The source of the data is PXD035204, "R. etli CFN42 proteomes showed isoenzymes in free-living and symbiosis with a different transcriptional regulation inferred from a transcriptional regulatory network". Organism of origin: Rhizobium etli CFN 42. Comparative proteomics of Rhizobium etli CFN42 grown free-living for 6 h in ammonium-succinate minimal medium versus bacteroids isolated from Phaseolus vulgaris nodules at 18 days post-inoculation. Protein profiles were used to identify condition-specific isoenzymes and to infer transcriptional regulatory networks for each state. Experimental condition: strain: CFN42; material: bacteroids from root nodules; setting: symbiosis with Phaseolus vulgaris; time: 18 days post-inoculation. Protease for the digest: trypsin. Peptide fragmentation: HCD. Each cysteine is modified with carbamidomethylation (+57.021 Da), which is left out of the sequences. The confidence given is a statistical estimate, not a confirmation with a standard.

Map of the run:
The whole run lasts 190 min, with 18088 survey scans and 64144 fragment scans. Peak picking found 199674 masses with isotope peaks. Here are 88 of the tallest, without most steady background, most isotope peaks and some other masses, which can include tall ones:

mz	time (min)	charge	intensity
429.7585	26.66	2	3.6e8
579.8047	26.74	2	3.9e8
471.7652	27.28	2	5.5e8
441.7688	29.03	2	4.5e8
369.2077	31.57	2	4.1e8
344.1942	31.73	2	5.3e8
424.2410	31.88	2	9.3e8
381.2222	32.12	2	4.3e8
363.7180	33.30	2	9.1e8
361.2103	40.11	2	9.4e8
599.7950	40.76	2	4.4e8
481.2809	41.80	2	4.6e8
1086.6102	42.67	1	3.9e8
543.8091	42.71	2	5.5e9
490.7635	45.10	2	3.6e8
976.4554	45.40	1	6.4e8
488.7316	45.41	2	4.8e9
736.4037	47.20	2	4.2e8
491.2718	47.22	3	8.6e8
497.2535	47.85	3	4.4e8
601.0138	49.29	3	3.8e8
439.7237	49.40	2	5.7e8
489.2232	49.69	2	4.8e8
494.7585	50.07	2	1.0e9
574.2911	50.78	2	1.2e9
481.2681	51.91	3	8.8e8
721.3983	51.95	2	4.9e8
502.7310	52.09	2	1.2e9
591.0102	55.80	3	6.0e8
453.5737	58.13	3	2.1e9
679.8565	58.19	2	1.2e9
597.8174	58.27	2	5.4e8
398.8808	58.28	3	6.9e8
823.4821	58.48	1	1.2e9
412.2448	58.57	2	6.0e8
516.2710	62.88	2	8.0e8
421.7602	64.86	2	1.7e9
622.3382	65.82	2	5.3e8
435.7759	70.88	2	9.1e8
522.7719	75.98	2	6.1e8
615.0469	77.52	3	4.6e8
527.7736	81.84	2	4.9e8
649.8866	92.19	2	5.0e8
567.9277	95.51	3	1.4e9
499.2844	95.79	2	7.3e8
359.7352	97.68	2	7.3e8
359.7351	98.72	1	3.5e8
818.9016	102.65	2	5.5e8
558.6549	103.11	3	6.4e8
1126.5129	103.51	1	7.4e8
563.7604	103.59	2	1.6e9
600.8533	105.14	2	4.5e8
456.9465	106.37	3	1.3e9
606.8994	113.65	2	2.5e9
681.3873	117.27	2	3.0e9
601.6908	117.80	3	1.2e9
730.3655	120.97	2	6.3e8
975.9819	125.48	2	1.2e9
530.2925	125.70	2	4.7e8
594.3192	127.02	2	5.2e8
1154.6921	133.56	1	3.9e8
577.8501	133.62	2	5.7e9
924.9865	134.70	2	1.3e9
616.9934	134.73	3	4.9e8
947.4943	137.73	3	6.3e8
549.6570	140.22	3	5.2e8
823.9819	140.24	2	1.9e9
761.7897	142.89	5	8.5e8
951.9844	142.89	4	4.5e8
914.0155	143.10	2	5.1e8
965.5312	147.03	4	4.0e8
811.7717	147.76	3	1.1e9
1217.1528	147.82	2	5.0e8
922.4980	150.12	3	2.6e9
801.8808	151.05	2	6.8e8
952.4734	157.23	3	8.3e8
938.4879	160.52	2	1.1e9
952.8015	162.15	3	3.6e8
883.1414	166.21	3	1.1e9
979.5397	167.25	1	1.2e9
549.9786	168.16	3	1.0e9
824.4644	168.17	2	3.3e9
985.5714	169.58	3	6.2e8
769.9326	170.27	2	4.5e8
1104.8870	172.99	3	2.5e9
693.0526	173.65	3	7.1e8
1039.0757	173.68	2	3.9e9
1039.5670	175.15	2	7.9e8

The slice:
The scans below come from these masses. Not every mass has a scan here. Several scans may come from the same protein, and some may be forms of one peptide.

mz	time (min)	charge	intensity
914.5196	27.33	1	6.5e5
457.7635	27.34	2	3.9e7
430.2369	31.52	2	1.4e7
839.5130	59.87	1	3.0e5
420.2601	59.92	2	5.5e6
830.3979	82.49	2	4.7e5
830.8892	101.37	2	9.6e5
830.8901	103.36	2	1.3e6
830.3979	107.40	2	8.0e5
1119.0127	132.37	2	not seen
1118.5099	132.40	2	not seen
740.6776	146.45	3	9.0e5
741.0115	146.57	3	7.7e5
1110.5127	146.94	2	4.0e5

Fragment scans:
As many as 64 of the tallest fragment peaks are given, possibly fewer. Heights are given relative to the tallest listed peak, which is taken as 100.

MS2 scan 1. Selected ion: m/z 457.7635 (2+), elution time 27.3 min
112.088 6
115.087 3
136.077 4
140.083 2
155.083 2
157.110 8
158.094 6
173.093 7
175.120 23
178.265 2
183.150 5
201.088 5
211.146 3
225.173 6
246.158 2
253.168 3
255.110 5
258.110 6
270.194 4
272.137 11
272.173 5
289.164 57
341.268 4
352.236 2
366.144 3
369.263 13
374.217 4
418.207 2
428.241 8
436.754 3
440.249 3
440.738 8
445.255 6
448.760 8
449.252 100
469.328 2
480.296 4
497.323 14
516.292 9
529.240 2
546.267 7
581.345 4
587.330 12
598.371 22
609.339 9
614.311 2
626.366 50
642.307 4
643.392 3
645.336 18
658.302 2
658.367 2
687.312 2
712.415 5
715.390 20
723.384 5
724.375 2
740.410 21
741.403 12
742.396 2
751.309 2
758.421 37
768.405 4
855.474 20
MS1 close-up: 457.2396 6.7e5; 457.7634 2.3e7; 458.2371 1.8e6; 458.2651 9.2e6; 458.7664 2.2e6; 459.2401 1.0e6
Putative IDs:
- RLVQENR, 0.99
Protein: Delta-aminolevulinic acid dehydratase (hemB, Q2KA29)
What each peak is: 112.088 [imm(R-NH3)], 157.110 [y(1)-H2O], 158.094 [y(1)-NH3], 175.120 [y(1)], 253.168 [b(2)-NH3], 270.194 [b(2)], 272.137 [y(2)-NH3], 289.164 [y(2)], 341.268 [a(3)], 352.236 [b(3)-NH3], 369.263 [b(3)], 418.207 [y(3)], 448.760 [prec-H2O^2+], 449.252 [prec-NH3^2+], 469.328 [a(4)], 480.296 [b(4)-NH3], 497.323 [b(4)], 529.240 [y(4)-NH3], 546.267 [y(4)], 598.371 [a(5)], 609.339 [b(5)-NH3], 626.366 [b(5)], 645.336 [y(5)], 712.415 [a(6)], 723.384 [b(6)-NH3], 740.410 [b(6)], 758.421 [y(6)]
Another precursor seems to contribute: AEGAAAAGAAR [z=2] - 201.088 [b(2)], 246.158 [y(2)], 258.110 [b(3)], 374.217 [y(4)], 445.255 [y(5)], 516.292 [y(6)], 587.330 [y(7)], 658.367 [y(8)], 715.390 [y(9)]

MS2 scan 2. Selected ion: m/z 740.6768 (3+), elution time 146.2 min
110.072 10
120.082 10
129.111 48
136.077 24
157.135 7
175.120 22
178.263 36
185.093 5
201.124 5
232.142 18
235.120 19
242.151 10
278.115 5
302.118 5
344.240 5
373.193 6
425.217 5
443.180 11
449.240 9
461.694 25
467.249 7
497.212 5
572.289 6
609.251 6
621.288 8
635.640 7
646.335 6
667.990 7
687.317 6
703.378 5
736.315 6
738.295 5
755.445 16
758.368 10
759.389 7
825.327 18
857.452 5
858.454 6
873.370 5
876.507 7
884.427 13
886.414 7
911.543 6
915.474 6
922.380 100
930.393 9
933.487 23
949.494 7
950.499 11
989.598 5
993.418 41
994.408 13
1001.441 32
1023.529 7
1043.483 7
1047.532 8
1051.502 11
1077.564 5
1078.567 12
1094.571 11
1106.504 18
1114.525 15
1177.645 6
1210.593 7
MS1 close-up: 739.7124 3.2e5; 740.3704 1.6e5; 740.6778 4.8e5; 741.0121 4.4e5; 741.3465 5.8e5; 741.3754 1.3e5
Putative IDs:
- AAVMQADAGADIIAPSEMMDGR, 0.99
Protein: Delta-aminolevulinic acid dehydratase (hemB, Q2KA29)
What each peak is: 175.120 [y(1)], 185.093 [int(PS)], 232.142 [y(2)], 242.151 [b(3)], 373.193 [b(4)], 461.694 [y(8)^2+], 497.212 [y(9)^2+], 572.289 [b(6)], 609.251 [y(5)], 687.317 [b(7)], 738.295 [y(6)], 825.327 [y(7)], 886.414 [b(10)], 922.380 [y(8)], 993.418 [y(9)], 1001.441 [b(11)], 1106.504 [y(10)], 1114.525 [b(12)], 1210.593 [b(13)-NH3]

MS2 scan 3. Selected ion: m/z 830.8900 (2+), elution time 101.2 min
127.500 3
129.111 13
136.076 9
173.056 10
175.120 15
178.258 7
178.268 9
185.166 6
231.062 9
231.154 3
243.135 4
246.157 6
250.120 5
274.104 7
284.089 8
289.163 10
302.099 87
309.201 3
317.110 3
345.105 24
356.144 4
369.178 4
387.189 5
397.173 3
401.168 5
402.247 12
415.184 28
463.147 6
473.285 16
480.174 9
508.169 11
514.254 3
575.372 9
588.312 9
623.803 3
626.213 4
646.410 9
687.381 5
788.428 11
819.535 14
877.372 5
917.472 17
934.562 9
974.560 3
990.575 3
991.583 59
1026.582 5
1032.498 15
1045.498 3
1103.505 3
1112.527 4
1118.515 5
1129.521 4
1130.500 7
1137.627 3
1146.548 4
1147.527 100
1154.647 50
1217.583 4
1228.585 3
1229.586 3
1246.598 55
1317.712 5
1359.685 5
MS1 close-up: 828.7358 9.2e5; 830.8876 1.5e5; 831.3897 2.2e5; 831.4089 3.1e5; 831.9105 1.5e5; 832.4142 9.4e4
Putative IDs:
- DGEIVN(+0.98)DETVDQVAR, 0.99
Protein: Delta-aminolevulinic acid dehydratase (hemB, Q2KA29)
What each peak is: 173.056 [b(2)], 175.120 [y(1)], 231.062 [int(N(+0.98)D)], 243.135 [int(EI)], 246.157 [y(2)], 274.104 [a(3)], 284.089 [b(3)-H2O], 302.099 [b(3)], 387.189 [a(4)], 397.173 [b(4)-H2O], 415.184 [b(4)], 473.285 [y(4)], 514.254 [b(5)], 588.312 [y(5)], 623.803 [y(11)^2+], 687.381 [y(6)], 788.428 [y(7)], 917.472 [y(8)], 1032.498 [y(9)], 1129.521 [y(10)-H2O], 1130.500 [y(10)-NH3], 1147.527 [y(10)], 1228.585 [y(11)-H2O], 1229.586 [y(11)-H2O iso1], 1246.598 [y(11)], 1359.685 [y(12)]

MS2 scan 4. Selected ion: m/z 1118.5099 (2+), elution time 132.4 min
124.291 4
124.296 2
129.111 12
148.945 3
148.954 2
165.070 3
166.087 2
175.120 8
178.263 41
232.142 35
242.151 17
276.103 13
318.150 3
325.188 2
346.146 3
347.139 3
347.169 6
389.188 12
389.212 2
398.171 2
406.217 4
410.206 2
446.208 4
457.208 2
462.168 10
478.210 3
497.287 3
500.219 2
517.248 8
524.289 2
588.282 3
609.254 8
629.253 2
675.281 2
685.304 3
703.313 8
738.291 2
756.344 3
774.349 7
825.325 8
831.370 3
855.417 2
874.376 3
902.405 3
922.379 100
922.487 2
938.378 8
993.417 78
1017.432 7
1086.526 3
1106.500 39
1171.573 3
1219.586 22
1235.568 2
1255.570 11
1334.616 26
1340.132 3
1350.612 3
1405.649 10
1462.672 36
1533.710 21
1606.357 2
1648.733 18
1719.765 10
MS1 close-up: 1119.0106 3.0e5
Relative to scan 2, the neutral mass is about 16.00 Da heavier. The peaks in common include scan 2's y(1), y(2), y(5), y(6), y(7), y(8), y(9) and y(10). Moved by the same mass: scan 2's b(4) to 389.188, b(6) to 588.282, b(7) to 703.313, b(10) to 902.405, b(11) to 1017.432.
Putative IDs:
- AAVM(+15.99)QADAGADIIAPSEMMDGR, 0.99
Protein: Delta-aminolevulinic acid dehydratase (hemB, Q2KA29)
What each peak is: 175.120 [y(1)], 232.142 [y(2)], 242.151 [b(3)], 276.103 [int(M(+15.99)Q)], 318.150 [int(AVM(+15.99))], 325.188 [b(4)-CH4SO], 347.139 [int(M(+15.99)QA)], 347.169 [y(3)], 389.188 [b(4)], 446.208 [int(AVM(+15.99)Q)], 462.168 [int(M(+15.99)QAD)], 478.210 [y(4)], 500.219 [b(5)-NH3], 517.248 [b(5)], 588.282 [b(6)], 609.254 [y(5)], 685.304 [b(7)-H2O], 703.313 [b(7)], 738.291 [y(6)], 756.344 [b(8)-H2O], 774.349 [b(8)], 825.325 [y(7)], 831.370 [b(9)], 902.405 [b(10)], 922.379 [y(8)], 993.417 [y(9)], 1017.432 [b(11)], 1106.500 [y(10)], 1219.586 [y(11)], 1334.616 [y(12)], 1405.649 [y(13)], 1462.672 [y(14)], 1533.710 [y(15)], 1648.733 [y(16)], 1719.765 [y(17)]

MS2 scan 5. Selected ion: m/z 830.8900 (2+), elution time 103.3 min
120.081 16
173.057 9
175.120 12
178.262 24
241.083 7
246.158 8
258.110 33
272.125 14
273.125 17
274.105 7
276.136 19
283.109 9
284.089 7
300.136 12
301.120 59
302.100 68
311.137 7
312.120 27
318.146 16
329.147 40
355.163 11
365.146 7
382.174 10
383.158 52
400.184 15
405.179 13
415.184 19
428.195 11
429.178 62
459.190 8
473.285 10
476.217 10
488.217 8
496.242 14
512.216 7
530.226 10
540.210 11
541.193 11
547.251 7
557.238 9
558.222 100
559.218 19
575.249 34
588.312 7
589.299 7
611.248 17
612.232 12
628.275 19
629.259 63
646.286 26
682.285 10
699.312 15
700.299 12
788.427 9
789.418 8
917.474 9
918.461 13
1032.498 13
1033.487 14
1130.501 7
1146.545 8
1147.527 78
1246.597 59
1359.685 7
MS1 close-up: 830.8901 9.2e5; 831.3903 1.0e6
The same precursor as scan 3, but 2 min later. Shared peaks include that scan's y(4), y(5), y(7), y(8), y(9), y(10), y(11) and y(12).
Putative IDs:
- DGEIVN(+0.98)DETVDQVAR, 0.75
- DGEIVNDETVDQ(+0.98)VAR, 0.05
These differ only in where the modification sits.
Protein: Delta-aminolevulinic acid dehydratase (hemB, Q2KA29), if the peptide is right
What each peak is for the leading candidate: 173.057 [b(2)], 175.120 [y(1)], 246.158 [y(2)], 274.105 [a(3)], 284.089 [b(3)-H2O], 302.100 [b(3)], 415.184 [b(4)], 473.285 [y(4)], 496.242 [b(5)-H2O], 588.312 [y(5)], 788.427 [y(7)], 917.474 [y(8)], 1032.498 [y(9)], 1130.501 [y(10)-NH3], 1147.527 [y(10)], 1246.597 [y(11)], 1359.685 [y(12)]

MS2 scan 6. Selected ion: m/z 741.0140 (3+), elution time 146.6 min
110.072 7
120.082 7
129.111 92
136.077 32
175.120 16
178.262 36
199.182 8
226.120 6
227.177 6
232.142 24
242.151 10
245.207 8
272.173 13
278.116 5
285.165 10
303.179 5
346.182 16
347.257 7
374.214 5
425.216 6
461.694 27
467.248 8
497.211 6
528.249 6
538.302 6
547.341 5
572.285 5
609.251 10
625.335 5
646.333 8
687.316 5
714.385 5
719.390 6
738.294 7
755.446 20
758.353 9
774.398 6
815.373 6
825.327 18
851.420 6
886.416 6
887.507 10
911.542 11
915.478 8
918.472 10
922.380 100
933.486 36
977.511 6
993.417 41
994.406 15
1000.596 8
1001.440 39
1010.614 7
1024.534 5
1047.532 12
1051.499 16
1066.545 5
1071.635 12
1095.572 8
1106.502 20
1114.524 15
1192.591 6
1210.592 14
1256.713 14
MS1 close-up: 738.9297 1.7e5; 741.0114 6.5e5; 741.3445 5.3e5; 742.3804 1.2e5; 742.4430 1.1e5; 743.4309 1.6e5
Putative IDs:
- AAVMQADAGADIIAPSEMMDGR isolated at M+1, 0.99
Protein: Delta-aminolevulinic acid dehydratase (hemB, Q2KA29)
What each peak is: 175.120 [y(1)], 199.182 [int(II-CO)], 227.177 [int(II)], 232.142 [y(2)], 242.151 [b(3)], 461.694 [y(8)^2+], 497.211 [y(9)^2+], 572.285 [b(6)], 609.251 [y(5)], 687.316 [b(7)], 738.294 [y(6)], 758.353 [b(8)], 815.373 [b(9)], 825.327 [y(7)], 886.416 [b(10)], 922.380 [y(8)], 993.417 [y(9)], 1001.440 [b(11)], 1106.502 [y(10)], 1114.524 [b(12)], 1210.592 [b(13)-NH3]

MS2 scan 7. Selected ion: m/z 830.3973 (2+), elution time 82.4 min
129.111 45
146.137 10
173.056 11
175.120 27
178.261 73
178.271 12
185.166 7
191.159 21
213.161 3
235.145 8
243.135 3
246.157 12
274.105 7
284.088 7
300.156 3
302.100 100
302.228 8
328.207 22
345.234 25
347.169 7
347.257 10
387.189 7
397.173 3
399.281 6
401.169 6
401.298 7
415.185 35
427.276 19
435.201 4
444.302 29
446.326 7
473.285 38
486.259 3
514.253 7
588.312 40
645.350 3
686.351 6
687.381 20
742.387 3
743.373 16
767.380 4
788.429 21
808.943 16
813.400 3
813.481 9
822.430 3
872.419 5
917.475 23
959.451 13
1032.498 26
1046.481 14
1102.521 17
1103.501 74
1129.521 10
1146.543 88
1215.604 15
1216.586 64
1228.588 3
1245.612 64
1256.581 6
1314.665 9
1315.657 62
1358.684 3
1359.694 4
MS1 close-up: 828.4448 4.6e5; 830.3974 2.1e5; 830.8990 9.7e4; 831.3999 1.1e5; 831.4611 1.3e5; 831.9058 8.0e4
Compared with scan 3, the neutral mass is about 0.99 Da lighter. Recurring here: that scan's y(1), y(2), y(4), y(5), y(6), y(7), y(8) and y(9). Shifted by that mass: that scan's y(10) to 1146.543, y(11) to 1245.612, y(12) to 1358.684.
Putative IDs:
- DGEIVNDETVDQVAR, 0.99
Protein: Delta-aminolevulinic acid dehydratase (hemB, Q2KA29)
What each peak is: 173.056 [b(2)], 175.120 [y(1)], 185.166 [int(IV-CO)], 213.161 [int(IV)], 243.135 [int(EI)], 246.157 [y(2)], 274.105 [a(3)], 284.088 [b(3)-H2O], 300.156 [int(GEI)], 302.100 [b(3)], 387.189 [a(4)], 397.173 [b(4)-H2O], 415.185 [b(4)], 473.285 [y(4)], 486.259 [a(5)], 514.253 [b(5)], 588.312 [y(5)], 687.381 [y(6)], 788.429 [y(7)], 917.475 [y(8)], 1032.498 [y(9)], 1129.521 [y(10)-NH3], 1146.543 [y(10)], 1228.588 [y(11)-NH3], 1245.612 [y(11)], 1358.684 [y(12)], 1359.694 [y(12) iso1]

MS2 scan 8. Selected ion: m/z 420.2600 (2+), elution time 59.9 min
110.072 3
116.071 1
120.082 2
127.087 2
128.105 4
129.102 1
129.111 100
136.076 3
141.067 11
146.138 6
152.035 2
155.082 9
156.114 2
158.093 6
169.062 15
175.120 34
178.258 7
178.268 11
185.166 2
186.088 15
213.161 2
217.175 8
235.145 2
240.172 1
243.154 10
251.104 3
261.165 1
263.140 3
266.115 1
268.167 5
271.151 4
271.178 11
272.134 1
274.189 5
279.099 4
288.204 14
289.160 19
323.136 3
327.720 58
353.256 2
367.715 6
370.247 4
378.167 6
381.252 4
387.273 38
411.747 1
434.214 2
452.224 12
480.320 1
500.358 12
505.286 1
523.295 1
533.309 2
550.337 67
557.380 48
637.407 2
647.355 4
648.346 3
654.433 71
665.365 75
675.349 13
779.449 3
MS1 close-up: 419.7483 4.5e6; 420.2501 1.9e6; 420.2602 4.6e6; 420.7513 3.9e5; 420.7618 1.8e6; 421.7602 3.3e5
Putative IDs:
- ANPGILVR, 0.99
Protein: Transcriptional regulator protein, LysR family (RHE_PF00387, Q2JYQ9)
What each peak is: 127.087 [int(PG-CO)], 155.082 [int(PG)], 158.093 [a(2)], 169.062 [b(2)-NH3], 175.120 [y(1)], 185.166 [int(LV-CO)], 186.088 [b(2)], 213.161 [int(LV)], 266.115 [b(3)-NH3], 268.167 [int(PGI)], 274.189 [y(2)], 323.136 [b(4)-NH3], 327.720 [y(6)^2+], 370.247 [y(3)-NH3], 381.252 [int(PGIL)], 387.273 [y(3)], 411.747 [prec-NH3^2+], 480.320 [int(PGILV)], 500.358 [y(4)], 557.380 [y(5)], 637.407 [y(6)-NH3], 654.433 [y(6)]

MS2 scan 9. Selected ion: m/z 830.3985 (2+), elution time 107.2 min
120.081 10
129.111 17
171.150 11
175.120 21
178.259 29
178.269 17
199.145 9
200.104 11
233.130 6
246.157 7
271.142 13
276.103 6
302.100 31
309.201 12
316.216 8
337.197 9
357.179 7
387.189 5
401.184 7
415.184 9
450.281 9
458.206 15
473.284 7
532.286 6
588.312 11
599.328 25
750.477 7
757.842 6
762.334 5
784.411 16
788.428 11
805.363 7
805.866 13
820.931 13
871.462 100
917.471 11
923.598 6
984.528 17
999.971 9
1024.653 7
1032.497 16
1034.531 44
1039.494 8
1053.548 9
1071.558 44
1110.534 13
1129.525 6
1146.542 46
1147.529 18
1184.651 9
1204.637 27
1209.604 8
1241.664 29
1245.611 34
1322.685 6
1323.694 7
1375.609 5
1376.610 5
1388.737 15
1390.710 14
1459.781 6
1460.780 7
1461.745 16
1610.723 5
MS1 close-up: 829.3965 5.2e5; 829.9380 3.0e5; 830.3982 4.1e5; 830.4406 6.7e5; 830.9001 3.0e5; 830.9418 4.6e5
Same precursor as scan 7, but 25 min later. The peaks in common include that scan's y(2), y(4), y(5), y(7), y(8), y(9), y(10) and y(11).
Putative IDs:
- DGEIVNDETVDQVAR, 0.99
Protein: Delta-aminolevulinic acid dehydratase (hemB, Q2KA29)
What each peak is: 175.120 [y(1)], 246.157 [y(2)], 302.100 [b(3)], 387.189 [a(4)], 415.184 [b(4)], 473.284 [y(4)], 588.312 [y(5)], 788.428 [y(7)], 917.471 [y(8)], 1032.497 [y(9)], 1129.525 [y(10)-NH3], 1146.542 [y(10)], 1245.611 [y(11)]
Another precursor seems to contribute: QAAFGLSISGQPGQAAR [z=2] - 200.104 [b(2)], 271.142 [b(3)], 599.328 [y(6)], 784.411 [y(8)], 984.528 [y(10)], 1071.558 [y(11)], 1241.664 [y(13)], 1388.737 [y(14)]

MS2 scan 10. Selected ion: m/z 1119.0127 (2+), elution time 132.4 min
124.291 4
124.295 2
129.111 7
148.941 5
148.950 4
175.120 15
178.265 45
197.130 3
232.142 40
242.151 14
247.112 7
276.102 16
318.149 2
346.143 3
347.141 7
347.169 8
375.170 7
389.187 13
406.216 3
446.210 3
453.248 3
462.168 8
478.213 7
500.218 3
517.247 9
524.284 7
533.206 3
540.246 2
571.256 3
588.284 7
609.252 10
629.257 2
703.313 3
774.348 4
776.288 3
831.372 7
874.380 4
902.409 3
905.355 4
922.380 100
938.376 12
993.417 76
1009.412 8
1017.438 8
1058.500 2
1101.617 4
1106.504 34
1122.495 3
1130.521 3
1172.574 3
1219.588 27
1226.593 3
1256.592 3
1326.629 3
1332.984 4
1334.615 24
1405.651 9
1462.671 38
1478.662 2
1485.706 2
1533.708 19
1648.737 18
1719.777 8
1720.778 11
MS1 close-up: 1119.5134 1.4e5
Putative IDs:
- AAVM(+15.99)QADAGADIIAPSEMMDGR isolated at M+1, 0.99
Protein: Delta-aminolevulinic acid dehydratase (hemB, Q2KA29)
What each peak is: 175.120 [y(1)], 232.142 [y(2)], 242.151 [b(3)], 247.112 [int(VM(+15.99))], 276.102 [int(M(+15.99)Q)], 318.149 [int(AVM(+15.99))], 347.141 [int(M(+15.99)QA)], 347.169 [y(3)], 375.170 [int(VM(+15.99)Q)], 389.187 [b(4)], 446.210 [int(AVM(+15.99)Q)], 453.248 [b(5)-CH4SO], 462.168 [int(M(+15.99)QAD)], 478.213 [y(4)], 500.218 [b(5)-NH3], 517.247 [b(5)], 524.284 [b(6)-CH4SO], 571.256 [b(6)-NH3], 588.284 [b(6)], 609.252 [y(5)], 703.313 [b(7)], 774.348 [b(8)], 831.372 [b(9)], 902.409 [b(10)], 905.355 [y(8)-NH3], 922.380 [y(8)], 993.417 [y(9)], 1017.438 [b(11)], 1106.504 [y(10)], 1130.521 [b(12)], 1219.588 [y(11)], 1334.615 [y(12)], 1405.651 [y(13)], 1462.671 [y(14)], 1533.708 [y(15)], 1648.737 [y(16)], 1719.777 [y(17)], 1720.778 [y(17) iso1]

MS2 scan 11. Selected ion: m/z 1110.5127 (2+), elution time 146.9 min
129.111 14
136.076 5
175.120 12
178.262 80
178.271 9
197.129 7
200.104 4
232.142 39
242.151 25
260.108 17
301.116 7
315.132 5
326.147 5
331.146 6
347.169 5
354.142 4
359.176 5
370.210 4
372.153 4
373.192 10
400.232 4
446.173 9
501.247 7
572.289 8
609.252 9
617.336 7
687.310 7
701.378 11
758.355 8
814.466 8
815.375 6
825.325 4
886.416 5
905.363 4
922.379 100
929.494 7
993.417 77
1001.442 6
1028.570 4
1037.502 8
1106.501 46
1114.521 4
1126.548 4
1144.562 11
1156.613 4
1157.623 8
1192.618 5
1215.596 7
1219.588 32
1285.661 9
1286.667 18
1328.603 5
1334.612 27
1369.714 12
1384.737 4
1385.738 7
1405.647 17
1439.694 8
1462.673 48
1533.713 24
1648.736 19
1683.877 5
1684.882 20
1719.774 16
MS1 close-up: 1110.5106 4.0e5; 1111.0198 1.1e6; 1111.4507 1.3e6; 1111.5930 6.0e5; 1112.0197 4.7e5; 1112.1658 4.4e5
The same neutral mass as scan 2, at another charge. The peaks in common include that scan's b(12), y(1), y(2), y(5), y(7), y(8), y(9) and y(10).
Putative IDs:
- AAVMQADAGADIIAPSEMMDGR, 0.99
Protein: Delta-aminolevulinic acid dehydratase (hemB, Q2KA29)
What each peak is: 175.120 [y(1)], 232.142 [y(2)], 242.151 [b(3)], 260.108 [int(MQ)], 315.132 [int(QAD)], 331.146 [int(MQA)], 347.169 [y(3)], 359.176 [int(VMQ)], 373.192 [b(4)], 446.173 [int(MQAD)], 501.247 [b(5)], 572.289 [b(6)], 609.252 [y(5)], 687.310 [b(7)], 758.355 [b(8)], 815.375 [b(9)], 825.325 [y(7)], 886.416 [b(10)], 922.379 [y(8)], 993.417 [y(9)], 1001.442 [b(11)], 1106.501 [y(10)], 1114.521 [b(12)], 1219.588 [y(11)], 1334.612 [y(12)], 1405.647 [y(13)], 1462.673 [y(14)], 1533.713 [y(15)], 1648.736 [y(16)], 1719.774 [y(17)]
Another precursor seems to contribute: AAGGDYPTTVENIDIGGPAMIR [z=2] - 200.104 [b(3)], 372.153 [b(5)], 701.378 [y(7)], 814.466 [y(8)], 929.494 [y(9)], 1156.613 [y(11)], 1285.661 [y(12)], 1384.737 [y(13)], 1683.877 [y(16)]

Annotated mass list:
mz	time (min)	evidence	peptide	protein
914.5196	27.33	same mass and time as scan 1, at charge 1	RLVQENR	hemB
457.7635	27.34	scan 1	RLVQENR	hemB
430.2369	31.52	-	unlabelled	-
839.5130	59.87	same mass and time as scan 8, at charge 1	ANPGILVR	Transcriptional regulator protein, LysR family (Q2JYQ9)
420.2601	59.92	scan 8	ANPGILVR	Transcriptional regulator protein, LysR family (Q2JYQ9)
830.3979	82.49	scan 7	DGEIVNDETVDQVAR	hemB
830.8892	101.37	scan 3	DGEIVN(+0.98)DETVDQVAR	hemB
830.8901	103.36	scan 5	DGEIVN(+0.98)DETVDQVAR (uncertain)	hemB, if the peptide is right
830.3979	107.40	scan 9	DGEIVNDETVDQVAR	hemB
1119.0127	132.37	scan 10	AAVM(+15.99)QADAGADIIAPSEMMDGR isolated at M+1	hemB
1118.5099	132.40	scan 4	AAVM(+15.99)QADAGADIIAPSEMMDGR	hemB
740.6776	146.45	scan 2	AAVMQADAGADIIAPSEMMDGR	hemB
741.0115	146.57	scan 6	AAVMQADAGADIIAPSEMMDGR isolated at M+1	hemB
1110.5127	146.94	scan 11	AAVMQADAGADIIAPSEMMDGR	hemB

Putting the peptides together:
- Scans 1, 2, 3, 4, 6, 7, 9, 10 and 11: 3 peptides of Delta-aminolevulinic acid dehydratase (hemB, Q2KA29). These scans cover residues 28-34 and 146-182 of its 337 residues. Scan 5 may belong here too.